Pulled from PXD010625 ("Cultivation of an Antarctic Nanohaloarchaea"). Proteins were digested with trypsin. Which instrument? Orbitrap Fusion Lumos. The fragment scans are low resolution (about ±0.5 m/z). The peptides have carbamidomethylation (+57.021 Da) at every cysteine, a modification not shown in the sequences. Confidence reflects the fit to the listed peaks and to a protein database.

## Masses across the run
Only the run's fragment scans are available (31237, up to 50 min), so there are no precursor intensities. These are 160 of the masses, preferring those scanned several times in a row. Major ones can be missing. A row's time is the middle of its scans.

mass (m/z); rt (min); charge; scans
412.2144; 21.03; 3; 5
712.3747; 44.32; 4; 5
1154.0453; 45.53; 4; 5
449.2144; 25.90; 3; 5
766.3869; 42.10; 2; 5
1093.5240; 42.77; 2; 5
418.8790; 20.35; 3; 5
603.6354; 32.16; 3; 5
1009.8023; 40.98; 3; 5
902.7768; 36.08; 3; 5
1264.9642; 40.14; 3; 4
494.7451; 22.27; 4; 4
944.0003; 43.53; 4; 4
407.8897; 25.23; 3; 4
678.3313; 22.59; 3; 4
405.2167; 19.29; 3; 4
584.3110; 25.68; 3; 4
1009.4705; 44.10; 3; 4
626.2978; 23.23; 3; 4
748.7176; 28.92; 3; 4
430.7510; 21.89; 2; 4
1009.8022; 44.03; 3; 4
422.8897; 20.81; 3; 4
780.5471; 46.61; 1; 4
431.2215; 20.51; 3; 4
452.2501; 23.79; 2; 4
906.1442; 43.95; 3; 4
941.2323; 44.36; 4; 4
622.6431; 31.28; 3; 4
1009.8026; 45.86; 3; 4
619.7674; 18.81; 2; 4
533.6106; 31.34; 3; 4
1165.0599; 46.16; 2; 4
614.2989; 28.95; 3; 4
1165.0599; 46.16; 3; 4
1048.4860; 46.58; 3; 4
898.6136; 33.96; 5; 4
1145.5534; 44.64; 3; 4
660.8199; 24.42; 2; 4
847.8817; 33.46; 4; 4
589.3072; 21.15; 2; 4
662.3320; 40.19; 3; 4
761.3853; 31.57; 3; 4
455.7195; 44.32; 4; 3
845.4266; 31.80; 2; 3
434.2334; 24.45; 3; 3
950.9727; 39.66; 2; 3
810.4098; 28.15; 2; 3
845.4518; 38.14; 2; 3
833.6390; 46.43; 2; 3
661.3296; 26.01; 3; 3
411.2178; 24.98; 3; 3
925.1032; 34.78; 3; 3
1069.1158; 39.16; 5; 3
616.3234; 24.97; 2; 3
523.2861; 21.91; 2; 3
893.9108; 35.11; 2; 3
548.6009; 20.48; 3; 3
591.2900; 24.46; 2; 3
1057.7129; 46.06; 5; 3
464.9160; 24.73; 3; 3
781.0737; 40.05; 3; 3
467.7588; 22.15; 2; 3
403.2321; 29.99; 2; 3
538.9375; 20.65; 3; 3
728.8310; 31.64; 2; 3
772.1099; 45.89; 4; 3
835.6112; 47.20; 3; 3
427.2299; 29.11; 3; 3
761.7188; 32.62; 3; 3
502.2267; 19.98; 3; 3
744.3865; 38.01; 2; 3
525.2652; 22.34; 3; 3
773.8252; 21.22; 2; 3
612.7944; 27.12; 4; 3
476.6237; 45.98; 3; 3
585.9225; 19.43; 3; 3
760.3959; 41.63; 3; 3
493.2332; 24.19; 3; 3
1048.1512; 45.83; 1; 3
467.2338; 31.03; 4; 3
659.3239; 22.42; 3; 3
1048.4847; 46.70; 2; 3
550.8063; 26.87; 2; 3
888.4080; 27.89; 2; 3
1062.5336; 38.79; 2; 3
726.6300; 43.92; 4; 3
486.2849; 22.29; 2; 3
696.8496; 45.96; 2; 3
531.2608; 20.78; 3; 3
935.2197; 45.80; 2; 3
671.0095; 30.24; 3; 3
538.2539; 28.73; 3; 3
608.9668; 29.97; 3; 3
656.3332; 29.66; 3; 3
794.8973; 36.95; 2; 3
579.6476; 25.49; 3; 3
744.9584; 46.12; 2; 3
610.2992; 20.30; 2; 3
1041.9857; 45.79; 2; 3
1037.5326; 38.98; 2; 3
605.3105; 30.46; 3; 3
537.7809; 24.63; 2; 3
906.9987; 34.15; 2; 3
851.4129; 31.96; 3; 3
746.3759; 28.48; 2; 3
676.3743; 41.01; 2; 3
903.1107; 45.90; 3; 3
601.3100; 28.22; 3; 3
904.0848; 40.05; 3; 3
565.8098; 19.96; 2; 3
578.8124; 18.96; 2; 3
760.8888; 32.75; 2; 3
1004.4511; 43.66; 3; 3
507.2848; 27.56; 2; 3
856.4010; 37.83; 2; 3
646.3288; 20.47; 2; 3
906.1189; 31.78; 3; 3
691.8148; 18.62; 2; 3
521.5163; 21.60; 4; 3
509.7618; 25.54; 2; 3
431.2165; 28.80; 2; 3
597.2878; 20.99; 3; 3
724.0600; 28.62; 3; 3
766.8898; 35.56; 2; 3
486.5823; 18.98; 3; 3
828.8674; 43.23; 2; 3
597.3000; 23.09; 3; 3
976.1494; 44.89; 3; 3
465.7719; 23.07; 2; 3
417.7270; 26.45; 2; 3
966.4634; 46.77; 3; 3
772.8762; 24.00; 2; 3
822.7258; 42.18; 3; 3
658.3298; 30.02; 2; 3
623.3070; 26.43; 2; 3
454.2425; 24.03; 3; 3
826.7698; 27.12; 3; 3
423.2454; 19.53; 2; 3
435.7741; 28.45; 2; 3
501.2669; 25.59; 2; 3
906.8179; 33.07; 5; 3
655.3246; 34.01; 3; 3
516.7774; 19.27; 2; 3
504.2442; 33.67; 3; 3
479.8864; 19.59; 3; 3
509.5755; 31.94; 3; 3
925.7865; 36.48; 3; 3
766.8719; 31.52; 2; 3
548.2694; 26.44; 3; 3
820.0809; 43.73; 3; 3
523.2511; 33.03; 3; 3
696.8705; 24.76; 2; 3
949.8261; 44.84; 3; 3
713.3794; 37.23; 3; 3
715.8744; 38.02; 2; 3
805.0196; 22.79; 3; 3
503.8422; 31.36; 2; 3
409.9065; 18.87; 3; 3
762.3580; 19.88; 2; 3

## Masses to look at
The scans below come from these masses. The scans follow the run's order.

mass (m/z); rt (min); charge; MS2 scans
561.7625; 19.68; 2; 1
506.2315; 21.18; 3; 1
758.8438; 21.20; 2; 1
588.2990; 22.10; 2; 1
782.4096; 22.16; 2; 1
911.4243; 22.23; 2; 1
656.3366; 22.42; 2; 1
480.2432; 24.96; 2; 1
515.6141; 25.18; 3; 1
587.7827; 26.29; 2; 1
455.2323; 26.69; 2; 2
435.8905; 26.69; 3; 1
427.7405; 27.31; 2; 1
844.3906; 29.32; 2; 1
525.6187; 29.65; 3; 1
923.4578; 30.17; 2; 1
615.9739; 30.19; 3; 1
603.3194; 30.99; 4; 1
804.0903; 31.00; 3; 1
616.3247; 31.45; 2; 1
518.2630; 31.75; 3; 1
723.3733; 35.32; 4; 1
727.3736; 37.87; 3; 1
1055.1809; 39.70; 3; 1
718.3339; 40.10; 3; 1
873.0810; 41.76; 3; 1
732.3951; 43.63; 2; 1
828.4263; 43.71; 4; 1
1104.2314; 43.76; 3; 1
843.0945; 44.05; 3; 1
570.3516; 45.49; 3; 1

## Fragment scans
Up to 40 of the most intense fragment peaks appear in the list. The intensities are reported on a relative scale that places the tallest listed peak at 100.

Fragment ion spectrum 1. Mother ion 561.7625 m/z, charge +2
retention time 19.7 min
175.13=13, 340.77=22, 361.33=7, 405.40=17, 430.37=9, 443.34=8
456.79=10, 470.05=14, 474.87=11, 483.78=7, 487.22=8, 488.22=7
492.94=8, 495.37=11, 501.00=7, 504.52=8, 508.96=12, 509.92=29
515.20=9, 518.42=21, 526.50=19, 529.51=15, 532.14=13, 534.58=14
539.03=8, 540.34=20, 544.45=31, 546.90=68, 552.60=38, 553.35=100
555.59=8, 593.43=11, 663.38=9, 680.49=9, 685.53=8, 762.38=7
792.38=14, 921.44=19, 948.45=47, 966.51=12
Peaks accounted for: 175.13 = y1; 340.77 = y5++; 361.33 = y3; 405.40 = y6++; 443.34 = b4; 470.05 = y7++; 474.87 = b8++; 518.42 = y8++; 552.60 = p-H2O++; 663.38 = y5-NH3; 680.49 = y5; 762.38 = b6; 792.38 = y6-NH3; 921.44 = y7-NH3; 948.45 = b8
Matches:
1. SPEEYRGER, highly likely

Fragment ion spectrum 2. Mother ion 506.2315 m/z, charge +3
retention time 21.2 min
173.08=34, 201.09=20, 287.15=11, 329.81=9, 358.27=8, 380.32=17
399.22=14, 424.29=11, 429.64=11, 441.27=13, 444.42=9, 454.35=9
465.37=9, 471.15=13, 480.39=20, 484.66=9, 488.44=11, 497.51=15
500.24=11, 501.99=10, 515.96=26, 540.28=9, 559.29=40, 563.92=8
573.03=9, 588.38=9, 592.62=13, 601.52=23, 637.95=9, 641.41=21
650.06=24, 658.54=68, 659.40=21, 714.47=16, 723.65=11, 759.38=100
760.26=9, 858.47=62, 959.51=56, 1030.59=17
Peaks accounted for: 173.08 = a2; 201.09 = b2; 287.15 = y7+++; 329.81 = y5++; 399.22 = y3; 480.39 = y8++; 500.24 = p-H2O+++; 515.96 = y9++; 540.28 = b6-H2O; 559.29 = y4; 563.92 = y10-H2O++; 573.03 = y10++; 601.52 = y11++; 658.54 = y5 or y12++; 714.47 = y13-H2O++; 723.65 = y13++; 759.38 = y6; 760.26 = y6 isotope; 858.47 = y7; 959.51 = y8; 1030.59 = y9
Matches:
1. AEDGNATVTVCHSR, almost certain

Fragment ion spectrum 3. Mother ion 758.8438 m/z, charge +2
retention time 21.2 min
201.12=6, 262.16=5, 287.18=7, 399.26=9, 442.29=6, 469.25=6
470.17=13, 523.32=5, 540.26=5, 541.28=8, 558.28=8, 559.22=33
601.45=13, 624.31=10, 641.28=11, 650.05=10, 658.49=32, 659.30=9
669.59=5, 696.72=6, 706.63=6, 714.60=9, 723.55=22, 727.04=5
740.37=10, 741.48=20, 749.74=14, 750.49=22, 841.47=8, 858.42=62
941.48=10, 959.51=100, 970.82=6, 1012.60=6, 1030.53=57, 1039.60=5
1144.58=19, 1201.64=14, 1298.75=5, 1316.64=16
Same neutral mass as scan 2, at another charge and at about the same time. The peaks in common include that scan's b2, y3, y4, y7, y8, y9, y11++ and y13++.
Peaks accounted for: 201.12 = b2; 262.16 = y2; 399.26 = y3; 469.25 = b5-H2O; 470.17 = b5-NH3; 540.26 = b6-H2O; 558.28 = b6; 559.22 = y4; 601.45 = y11++; 641.28 = b7-H2O or y5-NH3; 650.05 = y12-H2O++; 658.49 = y5; 714.60 = y13-H2O++; 723.55 = y13++; 740.37 = b8-H2O; 741.48 = b8-NH3 or y6-H2O; 749.74 = p-H2O++; 858.42 = y7; 941.48 = b10-NH3 or y8-H2O; 959.51 = y8; 1012.60 = y9-H2O; 1030.53 = y9; 1144.58 = y10; 1201.64 = y11; 1298.75 = y12-H2O; 1316.64 = y12
Matches:
1. AEDGNATVTVCHSR, almost certain

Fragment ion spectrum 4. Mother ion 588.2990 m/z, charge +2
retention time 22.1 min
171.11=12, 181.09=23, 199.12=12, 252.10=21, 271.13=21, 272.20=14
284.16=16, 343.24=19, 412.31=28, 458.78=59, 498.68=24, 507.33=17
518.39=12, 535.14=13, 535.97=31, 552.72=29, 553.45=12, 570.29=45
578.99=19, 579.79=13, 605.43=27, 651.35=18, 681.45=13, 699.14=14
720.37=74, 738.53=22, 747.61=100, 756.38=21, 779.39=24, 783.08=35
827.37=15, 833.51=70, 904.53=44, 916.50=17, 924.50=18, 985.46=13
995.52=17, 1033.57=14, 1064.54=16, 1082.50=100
Peaks accounted for: 272.20 = b3; 343.24 = b4; 518.39 = y6; 605.43 = y7; 720.37 = y8; 833.51 = y9; 904.53 = y10; 1033.57 = y11
Matches:
1. AAEAIDSGAAATK, almost certain

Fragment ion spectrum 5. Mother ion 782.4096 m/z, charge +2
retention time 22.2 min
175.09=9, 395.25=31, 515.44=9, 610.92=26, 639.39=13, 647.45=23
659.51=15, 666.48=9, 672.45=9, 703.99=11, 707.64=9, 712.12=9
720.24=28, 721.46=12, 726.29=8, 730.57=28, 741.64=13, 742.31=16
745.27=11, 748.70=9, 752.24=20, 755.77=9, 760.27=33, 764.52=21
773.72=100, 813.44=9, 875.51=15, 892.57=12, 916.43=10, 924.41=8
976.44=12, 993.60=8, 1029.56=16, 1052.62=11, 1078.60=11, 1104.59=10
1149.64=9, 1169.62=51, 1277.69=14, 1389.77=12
Peaks accounted for: 175.09 = y1; 395.25 = y3; 610.92 = y10++; 666.48 = y5; 672.45 = b6; 726.29 = y12++; 773.72 = p-H2O++; 875.51 = y7-NH3; 892.57 = y7; 976.44 = y8-NH3; 993.60 = y8; 1104.59 = y9-NH3; 1169.62 = b10; 1389.77 = b12
Matches:
1. ITEVKTPERDGYR, highly likely

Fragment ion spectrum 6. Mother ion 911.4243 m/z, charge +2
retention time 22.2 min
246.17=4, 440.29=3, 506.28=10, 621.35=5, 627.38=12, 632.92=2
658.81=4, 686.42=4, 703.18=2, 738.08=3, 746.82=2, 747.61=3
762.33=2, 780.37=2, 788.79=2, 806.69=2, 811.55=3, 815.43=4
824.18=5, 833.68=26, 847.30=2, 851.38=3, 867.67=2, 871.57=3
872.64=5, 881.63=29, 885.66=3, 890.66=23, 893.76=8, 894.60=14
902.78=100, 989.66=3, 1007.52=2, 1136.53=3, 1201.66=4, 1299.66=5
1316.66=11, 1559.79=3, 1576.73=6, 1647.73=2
Peaks accounted for: 246.17 = y2; 506.28 = y4; 621.35 = y5; 658.81 = b11++; 686.42 = b6; 738.08 = y12-H2O++; 746.82 = y12++; 811.55 = y13++; 815.43 = b7; 851.38 = y7; 902.78 = p-H2O++; 1007.52 = y8; 1136.53 = y9; 1201.66 = b10; 1299.66 = b11-NH3; 1316.66 = b11; 1559.79 = b13-NH3; 1576.73 = b13; 1647.73 = b14
Matches:
1. SIERAEERTEDMEAR, almost certain

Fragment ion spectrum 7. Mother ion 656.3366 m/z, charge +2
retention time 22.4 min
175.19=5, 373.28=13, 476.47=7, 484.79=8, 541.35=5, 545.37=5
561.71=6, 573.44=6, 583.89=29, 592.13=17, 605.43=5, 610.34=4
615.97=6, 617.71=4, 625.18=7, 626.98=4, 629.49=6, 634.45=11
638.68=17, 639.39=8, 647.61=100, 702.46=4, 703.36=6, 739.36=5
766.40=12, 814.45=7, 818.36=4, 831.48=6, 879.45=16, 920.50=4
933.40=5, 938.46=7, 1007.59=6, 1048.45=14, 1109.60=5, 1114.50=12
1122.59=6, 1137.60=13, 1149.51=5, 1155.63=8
Peaks accounted for: 175.19 = y1; 484.79 = y7++; 541.35 = y8++; 573.44 = y4; 592.13 = b5-H2O or y9++; 610.34 = b5; 647.61 = p-H2O++; 702.46 = y5; 739.36 = b6; 814.45 = y6-NH3; 831.48 = y6; 1109.60 = a9; 1137.60 = b9
Matches:
1. ETLHEELRER, highly likely

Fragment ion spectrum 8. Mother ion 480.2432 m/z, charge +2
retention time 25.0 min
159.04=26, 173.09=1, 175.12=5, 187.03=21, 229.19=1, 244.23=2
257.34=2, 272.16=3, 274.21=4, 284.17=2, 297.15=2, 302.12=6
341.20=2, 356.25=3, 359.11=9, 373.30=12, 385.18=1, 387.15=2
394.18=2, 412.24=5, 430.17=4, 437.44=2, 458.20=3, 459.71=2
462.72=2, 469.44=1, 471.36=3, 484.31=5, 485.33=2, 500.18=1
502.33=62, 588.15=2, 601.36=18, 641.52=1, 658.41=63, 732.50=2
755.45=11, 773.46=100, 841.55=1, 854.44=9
Peaks accounted for: 159.04 = a2; 175.12 = y1; 187.03 = b2; 284.17 = b3-H2O; 302.12 = b3; 341.20 = b4-H2O; 356.25 = y3-NH3; 359.11 = b4; 373.30 = y3; 430.17 = a5; 458.20 = b5; 471.36 = p-H2O++; 484.31 = y4-H2O; 502.33 = y4; 601.36 = y5; 658.41 = y6; 755.45 = y7-H2O; 773.46 = y7
Matches:
1. DADGVEVVR, almost certain

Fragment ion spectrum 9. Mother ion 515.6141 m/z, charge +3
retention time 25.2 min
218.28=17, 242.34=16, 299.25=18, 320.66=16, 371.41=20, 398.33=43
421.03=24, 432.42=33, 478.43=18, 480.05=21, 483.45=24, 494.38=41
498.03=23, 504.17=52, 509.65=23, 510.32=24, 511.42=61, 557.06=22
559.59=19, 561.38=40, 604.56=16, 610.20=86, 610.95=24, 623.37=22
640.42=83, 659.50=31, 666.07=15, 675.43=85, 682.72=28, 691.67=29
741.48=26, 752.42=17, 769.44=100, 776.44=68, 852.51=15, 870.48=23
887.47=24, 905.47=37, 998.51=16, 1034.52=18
Peaks accounted for: none made
Matches: not identified

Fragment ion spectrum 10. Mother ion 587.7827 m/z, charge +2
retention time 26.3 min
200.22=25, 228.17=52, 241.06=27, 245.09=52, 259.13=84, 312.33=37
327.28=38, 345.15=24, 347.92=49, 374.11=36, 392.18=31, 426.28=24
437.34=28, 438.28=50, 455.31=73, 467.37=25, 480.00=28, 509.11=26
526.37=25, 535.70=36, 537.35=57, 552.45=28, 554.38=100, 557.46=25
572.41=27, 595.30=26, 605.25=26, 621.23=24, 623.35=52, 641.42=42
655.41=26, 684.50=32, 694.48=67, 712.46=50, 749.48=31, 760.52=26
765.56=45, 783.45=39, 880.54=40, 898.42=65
Peaks accounted for: 200.22 = a2; 228.17 = b2; 327.28 = b3; 392.18 = y3; 437.34 = b4-H2O; 438.28 = b4-NH3; 455.31 = b4; 526.37 = a5; 554.38 = b5; 621.23 = y6; 623.35 = b6-H2O; 641.42 = b6; 712.46 = b7; 783.45 = b8; 880.54 = b9-H2O; 898.42 = b9
Matches:
1. QVVQVSAADEE, almost certain

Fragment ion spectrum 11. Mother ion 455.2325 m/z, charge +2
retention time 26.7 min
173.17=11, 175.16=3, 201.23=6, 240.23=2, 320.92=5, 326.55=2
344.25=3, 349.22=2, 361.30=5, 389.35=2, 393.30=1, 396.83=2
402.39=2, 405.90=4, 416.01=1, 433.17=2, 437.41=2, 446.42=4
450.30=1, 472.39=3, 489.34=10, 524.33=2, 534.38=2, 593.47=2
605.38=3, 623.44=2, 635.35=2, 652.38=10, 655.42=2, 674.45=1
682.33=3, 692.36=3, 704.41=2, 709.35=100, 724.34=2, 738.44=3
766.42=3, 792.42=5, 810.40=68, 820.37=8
Peaks accounted for: 173.17 = a2; 175.16 = y1; 201.23 = b2; 344.25 = y2-NH3; 361.30 = y2; 405.90 = y6++; 446.42 = p-H2O++; 472.39 = y3-NH3; 489.34 = y3; 652.38 = y4; 692.36 = y5-NH3; 709.35 = y5; 792.42 = y6-H2O; 810.40 = y6
Matches:
1. VTGYQWR, almost certain

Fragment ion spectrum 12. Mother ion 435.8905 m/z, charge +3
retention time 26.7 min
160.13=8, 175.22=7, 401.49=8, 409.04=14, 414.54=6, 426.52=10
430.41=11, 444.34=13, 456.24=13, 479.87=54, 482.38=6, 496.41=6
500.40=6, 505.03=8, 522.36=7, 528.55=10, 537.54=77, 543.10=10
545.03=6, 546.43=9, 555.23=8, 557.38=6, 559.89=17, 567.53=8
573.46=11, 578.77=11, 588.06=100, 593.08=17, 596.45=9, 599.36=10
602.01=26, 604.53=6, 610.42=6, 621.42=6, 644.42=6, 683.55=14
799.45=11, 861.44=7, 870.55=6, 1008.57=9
Peaks accounted for: 175.22 = y1; 409.04 = y7++; 430.41 = y3; 444.34 = y8++; 479.87 = y9++; 537.54 = y10++; 557.38 = b11-H2O++; 578.77 = y11-H2O++; 588.06 = y11++; 599.36 = y5-NH3; 799.45 = y7-NH3; 870.55 = y8-NH3
Matches:
1. MTDAASLADRVR, almost certain

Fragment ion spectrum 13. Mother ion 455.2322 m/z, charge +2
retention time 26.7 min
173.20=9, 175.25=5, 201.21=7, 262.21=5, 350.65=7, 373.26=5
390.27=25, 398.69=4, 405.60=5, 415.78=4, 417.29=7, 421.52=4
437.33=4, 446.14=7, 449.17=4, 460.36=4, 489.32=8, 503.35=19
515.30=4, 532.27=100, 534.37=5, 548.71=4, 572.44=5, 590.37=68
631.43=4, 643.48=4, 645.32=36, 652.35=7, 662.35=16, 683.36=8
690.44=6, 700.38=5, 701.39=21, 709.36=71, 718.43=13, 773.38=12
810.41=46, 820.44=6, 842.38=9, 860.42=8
The same precursor as scan 11 and at about the same time. The peaks in common include that scan's b2, y1, y3, y4, y5 and y6.
Peaks accounted for: 173.20 = a2; 175.25 = y1; 201.21 = b2; 489.32 = y3; 532.27 = b5-NH3; 652.35 = y4; 709.36 = y5; 718.43 = b6-NH3; 810.41 = y6
Matches:
1. VTGYQWR, highly likely

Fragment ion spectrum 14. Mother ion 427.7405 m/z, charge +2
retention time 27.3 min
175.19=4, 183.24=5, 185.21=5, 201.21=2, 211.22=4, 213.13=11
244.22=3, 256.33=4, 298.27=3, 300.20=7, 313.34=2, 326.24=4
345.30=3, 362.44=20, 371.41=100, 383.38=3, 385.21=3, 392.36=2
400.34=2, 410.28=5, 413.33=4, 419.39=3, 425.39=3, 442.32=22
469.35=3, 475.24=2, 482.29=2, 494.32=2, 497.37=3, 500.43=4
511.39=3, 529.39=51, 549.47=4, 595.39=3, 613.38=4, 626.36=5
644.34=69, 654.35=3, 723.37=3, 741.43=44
Peaks accounted for: 175.19 = y1; 183.24 = a2; 211.22 = b2; 298.27 = a3; 326.24 = b3; 345.30 = y3; 362.44 = y7-H2O++; 371.41 = y7++; 413.33 = b4; 425.39 = y4-NH3; 442.32 = y4; 482.29 = a5; 511.39 = y5-H2O; 529.39 = y5; 595.39 = a6; 626.36 = y6-H2O; 644.34 = y6; 723.37 = y7-H2O; 741.43 = y7
Matches:
1. LPDSPLGR, almost certain

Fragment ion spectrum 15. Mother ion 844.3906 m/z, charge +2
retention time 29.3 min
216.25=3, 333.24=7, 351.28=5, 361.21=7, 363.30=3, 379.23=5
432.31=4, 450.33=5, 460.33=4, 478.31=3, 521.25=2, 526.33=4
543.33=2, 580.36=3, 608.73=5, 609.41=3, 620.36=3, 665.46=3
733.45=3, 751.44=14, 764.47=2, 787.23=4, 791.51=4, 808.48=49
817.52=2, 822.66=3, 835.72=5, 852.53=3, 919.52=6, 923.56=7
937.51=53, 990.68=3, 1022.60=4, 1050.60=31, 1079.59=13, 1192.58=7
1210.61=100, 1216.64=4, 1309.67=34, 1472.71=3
Peaks accounted for: 216.25 = b3; 351.28 = a4; 361.21 = b4-H2O; 363.30 = y3; 379.23 = b4; 450.33 = a5; 460.33 = b5-H2O; 478.31 = b5; 526.33 = y4; 620.36 = b6-H2O; 751.44 = y6 or b7; 791.51 = y7-NH3; 808.48 = y7; 852.53 = a8; 937.51 = y8; 1050.60 = y9; 1192.58 = y10-H2O; 1210.61 = y10; 1309.67 = y11; 1472.71 = y12
Matches:
1. GGTYVCIEGPQYSTR, almost certain

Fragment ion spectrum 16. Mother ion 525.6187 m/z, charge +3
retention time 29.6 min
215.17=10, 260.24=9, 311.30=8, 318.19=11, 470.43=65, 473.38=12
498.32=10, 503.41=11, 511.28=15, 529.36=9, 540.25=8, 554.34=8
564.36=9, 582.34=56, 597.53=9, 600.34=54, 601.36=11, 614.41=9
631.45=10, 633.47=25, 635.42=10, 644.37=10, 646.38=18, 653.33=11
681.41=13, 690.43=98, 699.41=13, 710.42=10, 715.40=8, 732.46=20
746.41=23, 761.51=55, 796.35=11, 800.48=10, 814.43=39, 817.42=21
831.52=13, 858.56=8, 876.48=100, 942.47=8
Peaks accounted for: 260.24 = y2; 311.30 = b3-H2O; 470.43 = y4; 511.28 = b5-H2O; 529.36 = b5; 582.34 = b6-H2O; 600.34 = b6; 601.36 = b6 isotope; 633.47 = y5; 681.41 = b7-H2O; 690.43 = y6; 699.41 = b7; 761.51 = y7; 814.43 = b8; 858.56 = y8-H2O; 876.48 = y8; 942.47 = b10
Matches:
1. EKAEAAVDAGYPILK, almost certain

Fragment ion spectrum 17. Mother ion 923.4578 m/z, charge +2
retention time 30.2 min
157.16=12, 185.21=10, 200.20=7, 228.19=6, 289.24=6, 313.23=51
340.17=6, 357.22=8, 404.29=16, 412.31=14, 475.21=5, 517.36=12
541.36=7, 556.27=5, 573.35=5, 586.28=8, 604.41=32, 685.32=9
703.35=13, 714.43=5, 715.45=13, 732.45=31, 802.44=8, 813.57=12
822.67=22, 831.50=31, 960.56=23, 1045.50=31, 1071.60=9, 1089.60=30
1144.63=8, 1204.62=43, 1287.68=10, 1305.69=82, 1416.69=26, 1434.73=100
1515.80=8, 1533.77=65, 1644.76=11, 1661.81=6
Peaks accounted for: none made
Matches: not identified

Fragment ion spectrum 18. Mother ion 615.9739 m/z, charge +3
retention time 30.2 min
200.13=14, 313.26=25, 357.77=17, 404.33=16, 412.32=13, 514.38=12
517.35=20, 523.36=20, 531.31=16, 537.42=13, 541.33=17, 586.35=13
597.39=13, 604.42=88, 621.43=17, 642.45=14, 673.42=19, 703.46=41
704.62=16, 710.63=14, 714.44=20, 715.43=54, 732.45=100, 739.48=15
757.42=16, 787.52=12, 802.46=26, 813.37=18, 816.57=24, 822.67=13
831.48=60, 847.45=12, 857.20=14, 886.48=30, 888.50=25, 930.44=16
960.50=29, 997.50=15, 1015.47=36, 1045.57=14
Peaks accounted for: none made
Matches: unassigned

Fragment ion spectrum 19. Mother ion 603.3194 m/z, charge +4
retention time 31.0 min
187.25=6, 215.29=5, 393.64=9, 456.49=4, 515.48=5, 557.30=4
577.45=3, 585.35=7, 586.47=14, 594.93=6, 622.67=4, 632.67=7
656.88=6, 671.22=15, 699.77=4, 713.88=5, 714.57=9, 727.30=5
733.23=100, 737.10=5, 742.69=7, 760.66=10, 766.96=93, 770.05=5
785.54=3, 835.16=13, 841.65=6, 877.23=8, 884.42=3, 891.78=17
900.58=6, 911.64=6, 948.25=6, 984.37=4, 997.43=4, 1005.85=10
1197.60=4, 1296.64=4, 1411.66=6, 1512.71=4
Peaks accounted for: 187.25 = a2; 215.29 = b2; 393.64 = y7++; 515.48 = y4; 586.47 = y5; 594.93 = y16+++; 622.67 = y11++; 713.88 = y19+++; 714.57 = y6; 760.66 = y21-H2O+++; 785.54 = y7; 835.16 = y15++; 891.78 = y16++; 900.58 = y8; 948.25 = y17++; 1005.85 = y18++; 1411.66 = b13
Matches:
1. ITGEDIIGRPDDEVDAKAVLQR, almost certain

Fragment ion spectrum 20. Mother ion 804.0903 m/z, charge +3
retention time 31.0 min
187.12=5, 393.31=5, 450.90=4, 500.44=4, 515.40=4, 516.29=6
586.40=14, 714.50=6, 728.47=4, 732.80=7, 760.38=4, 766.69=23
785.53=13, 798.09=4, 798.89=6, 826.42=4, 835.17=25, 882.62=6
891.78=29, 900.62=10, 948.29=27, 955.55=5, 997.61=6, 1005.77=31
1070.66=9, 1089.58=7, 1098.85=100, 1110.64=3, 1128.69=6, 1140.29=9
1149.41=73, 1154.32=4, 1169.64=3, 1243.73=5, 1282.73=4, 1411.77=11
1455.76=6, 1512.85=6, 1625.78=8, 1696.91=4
The same neutral mass as scan 19, in a different charge state and at about the same time. The peaks in common include that scan's y6, y7, y7++, y8, y15++, y16++, y17++ and y18++.
Peaks accounted for: 187.12 = a2; 393.31 = y7++; 450.90 = y8++; 500.44 = y9++; 515.40 = y4; 516.29 = b5; 586.40 = y5; 714.50 = y6; 728.47 = y13++; 732.80 = y20+++; 766.69 = y21+++; 785.53 = y7; 835.17 = y15++; 891.78 = y16++; 900.62 = y8; 948.29 = y17++; 955.55 = b9; 1005.77 = y18++; 1089.58 = y20-H2O++; 1098.85 = y20++; 1110.64 = y10-H2O; 1128.69 = y10; 1140.29 = y21-H2O++; 1149.41 = y21++; 1243.73 = y11; 1282.73 = b12; 1411.77 = b13; 1455.76 = y13; 1625.78 = b15; 1696.91 = b16
Matches:
1. ITGEDIIGRPDDEVDAKAVLQR, almost certain

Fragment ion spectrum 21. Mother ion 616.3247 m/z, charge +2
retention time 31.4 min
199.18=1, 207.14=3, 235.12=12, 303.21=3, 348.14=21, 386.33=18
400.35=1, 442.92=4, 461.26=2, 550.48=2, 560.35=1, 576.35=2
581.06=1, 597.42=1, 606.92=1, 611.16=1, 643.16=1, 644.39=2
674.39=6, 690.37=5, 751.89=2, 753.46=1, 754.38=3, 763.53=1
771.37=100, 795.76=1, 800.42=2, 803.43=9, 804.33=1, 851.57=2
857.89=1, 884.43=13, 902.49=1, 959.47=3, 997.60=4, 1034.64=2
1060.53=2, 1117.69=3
Peaks accounted for: 207.14 = a2; 235.12 = b2; 303.21 = y3; 348.14 = b3; 386.33 = y9++; 442.92 = y10++; 674.39 = y8; 754.38 = y9-NH3; 771.37 = y9; 884.43 = y10; 997.60 = y11
Matches:
1. SFILPGGGEAGAR, almost certain

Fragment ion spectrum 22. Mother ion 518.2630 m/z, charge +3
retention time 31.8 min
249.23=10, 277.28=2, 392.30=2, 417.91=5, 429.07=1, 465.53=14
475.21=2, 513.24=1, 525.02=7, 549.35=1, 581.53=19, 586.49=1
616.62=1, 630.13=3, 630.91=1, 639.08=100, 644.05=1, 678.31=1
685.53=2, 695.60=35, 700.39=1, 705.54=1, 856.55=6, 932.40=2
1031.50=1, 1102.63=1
Peaks accounted for: 249.23 = a2; 277.28 = b2; 392.30 = b3; 417.91 = y6++; 525.02 = y8++; 581.53 = y9++; 630.13 = y10-H2O++; 639.08 = y10++; 695.60 = y11++
Matches:
1. YLDLVDRESTWR, almost certain

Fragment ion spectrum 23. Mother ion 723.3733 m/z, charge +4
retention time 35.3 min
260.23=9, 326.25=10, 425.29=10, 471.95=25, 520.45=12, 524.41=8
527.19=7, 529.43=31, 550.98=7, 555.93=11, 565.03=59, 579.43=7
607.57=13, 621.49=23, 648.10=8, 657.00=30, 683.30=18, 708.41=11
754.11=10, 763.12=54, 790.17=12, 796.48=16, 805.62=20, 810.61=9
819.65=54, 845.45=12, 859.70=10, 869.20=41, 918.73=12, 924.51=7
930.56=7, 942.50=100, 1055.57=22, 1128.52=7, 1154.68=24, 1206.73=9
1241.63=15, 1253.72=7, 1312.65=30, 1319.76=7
Peaks accounted for: 260.23 = y2; 471.95 = b8++ or y8++; 527.19 = y14+++; 529.43 = b9++; 550.98 = y15+++; 565.03 = b10++; 579.43 = y5; 621.49 = b11++; 657.00 = b12++; 708.41 = y6; 763.12 = b14++; 790.17 = y14++; 805.62 = y22+++; 810.61 = b15-H2O++; 819.65 = b15++; 845.45 = y7; 869.20 = b16++; 918.73 = b17++; 942.50 = y8 or b8; 1055.57 = y9; 1128.52 = b10; 1154.68 = y10; 1241.63 = b11; 1253.72 = y11; 1312.65 = b12
Matches:
1. ETVFRGDHDAIAPDLVVIPHEGFDLK, almost certain

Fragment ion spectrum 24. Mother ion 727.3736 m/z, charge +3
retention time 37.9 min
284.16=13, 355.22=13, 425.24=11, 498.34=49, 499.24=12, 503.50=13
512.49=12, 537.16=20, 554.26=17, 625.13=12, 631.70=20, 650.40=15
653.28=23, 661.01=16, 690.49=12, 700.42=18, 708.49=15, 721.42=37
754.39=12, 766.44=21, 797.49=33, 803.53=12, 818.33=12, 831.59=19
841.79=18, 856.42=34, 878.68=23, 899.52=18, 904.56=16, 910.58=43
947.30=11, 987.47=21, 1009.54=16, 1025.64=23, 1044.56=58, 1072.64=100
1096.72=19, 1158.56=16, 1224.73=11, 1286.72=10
Peaks accounted for: 425.24 = b4; 498.34 = y4; 499.24 = y4 isotope; 503.50 = b9-H2O++; 512.49 = b9++; 554.26 = b5; 631.70 = y16+++ or b17+++; 653.28 = b6; 721.42 = p-H2O+++; 766.44 = b7; 841.79 = b15++; 856.42 = y7; 878.68 = y15++; 947.30 = y16++ or b17++; 987.47 = y8; 1044.56 = y9; 1286.72 = y11
Matches:
1. DTAHEVLKELGMENDPLLR, almost certain

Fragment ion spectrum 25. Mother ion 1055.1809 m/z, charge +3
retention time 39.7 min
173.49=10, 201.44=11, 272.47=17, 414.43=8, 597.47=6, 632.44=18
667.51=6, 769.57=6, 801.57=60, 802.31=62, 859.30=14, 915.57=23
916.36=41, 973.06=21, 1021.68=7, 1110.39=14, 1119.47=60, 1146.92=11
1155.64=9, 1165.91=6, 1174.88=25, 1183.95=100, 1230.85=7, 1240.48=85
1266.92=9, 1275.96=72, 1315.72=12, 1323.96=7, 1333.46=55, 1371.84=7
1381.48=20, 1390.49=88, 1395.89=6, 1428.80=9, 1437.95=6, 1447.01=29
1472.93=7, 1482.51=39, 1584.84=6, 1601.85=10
Peaks accounted for: 173.49 = a2; 201.44 = b2; 272.47 = b3; 597.47 = b6-NH3; 632.44 = y5; 667.51 = b7-H2O; 801.57 = y14++; 859.30 = y15++; 915.57 = y16++ or y7-H2O; 973.06 = y17++; 1021.68 = y27+++; 1110.39 = y19-H2O++; 1119.47 = y19++; 1174.88 = y20-H2O++; 1183.95 = y20++; 1240.48 = y21++; 1266.92 = b23++ or y22-H2O++; 1275.96 = y22++; 1315.72 = y11-NH3; 1333.46 = y23++; 1381.48 = y24-H2O++; 1390.49 = y24++; 1428.80 = y12-NH3; 1437.95 = y25-H2O++; 1447.01 = y25++; 1482.51 = y26++; 1584.84 = y14-NH3; 1601.85 = y14 or b15-H2O
Matches:
1. TVALNDALEEYDIDGVISGVRWDEQEAR, highly likely

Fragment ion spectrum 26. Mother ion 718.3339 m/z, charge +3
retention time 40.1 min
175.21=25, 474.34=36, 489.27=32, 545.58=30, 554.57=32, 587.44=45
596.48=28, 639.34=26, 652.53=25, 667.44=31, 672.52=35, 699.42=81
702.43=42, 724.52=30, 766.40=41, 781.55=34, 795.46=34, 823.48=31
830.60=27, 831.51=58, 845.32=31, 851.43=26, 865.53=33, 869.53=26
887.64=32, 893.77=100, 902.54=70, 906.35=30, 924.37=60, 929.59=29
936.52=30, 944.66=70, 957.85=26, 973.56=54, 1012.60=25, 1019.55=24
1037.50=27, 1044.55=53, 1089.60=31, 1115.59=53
Peaks accounted for: 175.21 = y1; 474.34 = y4; 587.44 = y5; 652.53 = b12-H2O++; 702.43 = y6; 795.46 = b6; 831.51 = y7; 902.54 = y8; 906.35 = b7-H2O; 924.37 = b7; 973.56 = y9; 1019.55 = b8-H2O; 1037.50 = b8; 1044.55 = y10; 1115.59 = y11
Matches:
1. WYSDENEIAAAAEDLALDR as its M+1 isotope, almost certain

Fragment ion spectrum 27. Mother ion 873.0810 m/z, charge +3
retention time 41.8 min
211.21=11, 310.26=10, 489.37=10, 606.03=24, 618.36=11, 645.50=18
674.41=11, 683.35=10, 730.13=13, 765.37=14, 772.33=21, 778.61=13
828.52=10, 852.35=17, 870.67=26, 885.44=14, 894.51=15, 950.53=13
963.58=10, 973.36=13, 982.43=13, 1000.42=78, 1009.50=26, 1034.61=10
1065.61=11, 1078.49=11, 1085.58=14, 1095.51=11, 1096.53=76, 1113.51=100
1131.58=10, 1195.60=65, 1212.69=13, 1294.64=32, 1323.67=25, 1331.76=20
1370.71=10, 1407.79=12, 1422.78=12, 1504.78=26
Peaks accounted for: 489.37 = y4; 606.03 = b11++; 618.36 = y5; 765.37 = y6; 772.33 = b7; 885.44 = b8; 894.51 = y7; 982.43 = b9-H2O; 1000.42 = b9; 1009.50 = y8; 1078.49 = y9-H2O; 1085.58 = a10; 1095.51 = b10-H2O; 1096.53 = y9; 1113.51 = b10; 1195.60 = y10; 1294.64 = y11; 1323.67 = b12; 1407.79 = y12; 1422.78 = b13; 1504.78 = y13
Matches:
1. GHAFDEDLDLPLVVSDEFEDLNK, almost certain

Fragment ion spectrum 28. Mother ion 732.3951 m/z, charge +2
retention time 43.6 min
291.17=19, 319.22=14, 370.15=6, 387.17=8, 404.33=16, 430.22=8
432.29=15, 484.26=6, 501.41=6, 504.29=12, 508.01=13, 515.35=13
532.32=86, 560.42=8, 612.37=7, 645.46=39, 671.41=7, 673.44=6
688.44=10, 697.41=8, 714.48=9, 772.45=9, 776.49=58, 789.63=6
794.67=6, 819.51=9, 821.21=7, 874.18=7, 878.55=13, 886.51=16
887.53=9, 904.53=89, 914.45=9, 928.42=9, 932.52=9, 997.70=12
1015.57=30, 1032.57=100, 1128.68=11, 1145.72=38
Peaks accounted for: 291.17 = a4; 319.22 = b4; 404.33 = a5; 432.29 = b5; 515.35 = y4-NH3; 532.32 = y4; 560.42 = b6; 645.46 = y5; 671.41 = b7-NH3; 688.44 = b7; 776.49 = y6; 819.51 = b8; 886.51 = y7-H2O; 904.53 = y7; 914.45 = b9-H2O; 932.52 = b9; 1015.57 = y8-NH3; 1032.57 = y8; 1128.68 = y9-NH3; 1145.72 = y9
Matches:
1. GGGFLQQMLPLFR, almost certain

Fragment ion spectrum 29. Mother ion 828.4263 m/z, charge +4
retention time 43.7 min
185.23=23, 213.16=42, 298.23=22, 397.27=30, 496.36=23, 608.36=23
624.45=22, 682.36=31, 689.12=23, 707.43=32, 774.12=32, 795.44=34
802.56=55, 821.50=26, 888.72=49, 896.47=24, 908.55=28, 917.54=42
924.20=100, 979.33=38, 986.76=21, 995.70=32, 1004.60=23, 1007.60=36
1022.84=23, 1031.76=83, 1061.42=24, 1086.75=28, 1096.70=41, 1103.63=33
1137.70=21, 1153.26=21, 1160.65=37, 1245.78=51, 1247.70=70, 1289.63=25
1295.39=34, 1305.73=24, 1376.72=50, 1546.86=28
Peaks accounted for: 185.23 = a2; 213.16 = b2; 298.23 = a3; 624.45 = y11++; 689.12 = y12++; 774.12 = y14++; 802.56 = y7; 821.50 = b8; 888.72 = y16++; 917.54 = y8; 924.20 = y17++; 1007.60 = b10; 1031.76 = y19++; 1103.63 = y9; 1160.65 = y10; 1245.78 = y23++; 1247.70 = y11; 1295.39 = y24++; 1376.72 = y12; 1546.86 = y14
Matches:
1. VLIPEAVVGELESQANDGLESGWDGLSELKR, almost certain

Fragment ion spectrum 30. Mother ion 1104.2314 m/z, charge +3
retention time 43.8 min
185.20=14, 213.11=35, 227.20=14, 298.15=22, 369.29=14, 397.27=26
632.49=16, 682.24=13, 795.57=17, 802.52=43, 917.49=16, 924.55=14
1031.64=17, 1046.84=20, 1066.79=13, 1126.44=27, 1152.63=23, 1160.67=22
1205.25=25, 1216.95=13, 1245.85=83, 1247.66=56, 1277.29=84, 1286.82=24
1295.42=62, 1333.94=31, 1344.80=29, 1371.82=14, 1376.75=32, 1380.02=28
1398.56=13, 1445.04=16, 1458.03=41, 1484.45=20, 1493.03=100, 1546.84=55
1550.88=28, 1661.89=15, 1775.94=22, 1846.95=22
The same neutral mass as scan 29, at another charge and at about the same time. Shared peaks include scan 29's y8, y10, y11, y12, y14, y19++, y23++ and y24++.
Peaks accounted for: 185.20 = a2; 213.11 = b2; 632.49 = y5; 802.52 = y7; 917.49 = y8; 1031.64 = y19++; 1152.63 = y21++; 1160.67 = y10; 1216.95 = y22++; 1245.85 = y23++; 1247.66 = y11; 1295.42 = y24++; 1344.80 = y25++; 1376.75 = y12; 1380.02 = y26++; 1445.04 = y27++; 1484.45 = y28-H2O++; 1493.03 = y28++; 1546.84 = y14; 1661.89 = y15; 1775.94 = y16; 1846.95 = y17
Matches:
1. VLIPEAVVGELESQANDGLESGWDGLSELKR, almost certain

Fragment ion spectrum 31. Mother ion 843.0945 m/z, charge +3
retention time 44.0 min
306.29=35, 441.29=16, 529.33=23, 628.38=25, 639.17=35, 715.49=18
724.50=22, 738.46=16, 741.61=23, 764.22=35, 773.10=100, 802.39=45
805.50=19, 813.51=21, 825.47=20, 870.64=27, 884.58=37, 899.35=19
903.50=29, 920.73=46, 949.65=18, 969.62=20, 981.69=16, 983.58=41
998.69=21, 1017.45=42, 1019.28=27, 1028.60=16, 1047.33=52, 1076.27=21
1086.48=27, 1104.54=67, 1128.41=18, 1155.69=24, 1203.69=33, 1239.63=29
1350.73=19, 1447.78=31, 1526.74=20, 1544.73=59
Peaks accounted for: 306.29 = y2; 639.17 = y5; 715.49 = y12-H2O++; 724.50 = y12++; 773.10 = y13++; 802.39 = y6; 884.58 = b8; 903.50 = y7; 983.58 = b9; 1017.45 = y8; 1086.48 = y9-H2O or y19++; 1104.54 = y9; 1203.69 = y10; 1350.73 = y11; 1447.78 = y12; 1526.74 = y13-H2O; 1544.73 = y13
Matches:
1. LLEPGINFVPPFVSNTYAFDMR, almost certain

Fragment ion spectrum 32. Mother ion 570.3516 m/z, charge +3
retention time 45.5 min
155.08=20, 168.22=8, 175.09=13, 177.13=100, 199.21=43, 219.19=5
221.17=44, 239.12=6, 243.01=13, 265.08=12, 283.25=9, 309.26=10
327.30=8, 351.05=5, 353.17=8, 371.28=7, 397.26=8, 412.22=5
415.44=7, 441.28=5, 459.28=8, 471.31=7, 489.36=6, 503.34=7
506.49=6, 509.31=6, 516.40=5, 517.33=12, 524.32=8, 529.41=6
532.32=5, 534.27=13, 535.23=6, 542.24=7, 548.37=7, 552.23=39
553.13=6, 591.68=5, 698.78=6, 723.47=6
Peaks accounted for: none made
Matches: unassigned

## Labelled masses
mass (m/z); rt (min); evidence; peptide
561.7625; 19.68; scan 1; SPEEYRGER
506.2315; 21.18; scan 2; AEDGNATVTVCHSR
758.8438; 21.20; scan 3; AEDGNATVTVCHSR
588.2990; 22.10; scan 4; AAEAIDSGAAATK
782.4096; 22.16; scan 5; ITEVKTPERDGYR
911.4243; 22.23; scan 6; SIERAEERTEDMEAR
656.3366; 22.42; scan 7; ETLHEELRER
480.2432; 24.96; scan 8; DADGVEVVR
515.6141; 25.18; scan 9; no label
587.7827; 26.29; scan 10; QVVQVSAADEE
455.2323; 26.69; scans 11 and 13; VTGYQWR
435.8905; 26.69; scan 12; MTDAASLADRVR
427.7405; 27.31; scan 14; LPDSPLGR
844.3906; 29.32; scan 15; GGTYVCIEGPQYSTR
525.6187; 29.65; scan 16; EKAEAAVDAGYPILK
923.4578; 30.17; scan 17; no label
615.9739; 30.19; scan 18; no label
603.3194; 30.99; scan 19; ITGEDIIGRPDDEVDAKAVLQR
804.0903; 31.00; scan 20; ITGEDIIGRPDDEVDAKAVLQR
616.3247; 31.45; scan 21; SFILPGGGEAGAR
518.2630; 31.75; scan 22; YLDLVDRESTWR
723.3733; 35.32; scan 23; ETVFRGDHDAIAPDLVVIPHEGFDLK
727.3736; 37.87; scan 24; DTAHEVLKELGMENDPLLR
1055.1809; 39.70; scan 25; TVALNDALEEYDIDGVISGVRWDEQEAR
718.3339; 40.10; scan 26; WYSDENEIAAAAEDLALDR as its M+1 isotope
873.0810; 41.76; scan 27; GHAFDEDLDLPLVVSDEFEDLNK
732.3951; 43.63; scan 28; GGGFLQQMLPLFR
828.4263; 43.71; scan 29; VLIPEAVVGELESQANDGLESGWDGLSELKR
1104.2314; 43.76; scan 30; VLIPEAVVGELESQANDGLESGWDGLSELKR
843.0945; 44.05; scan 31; LLEPGINFVPPFVSNTYAFDMR
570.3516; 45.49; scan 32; no label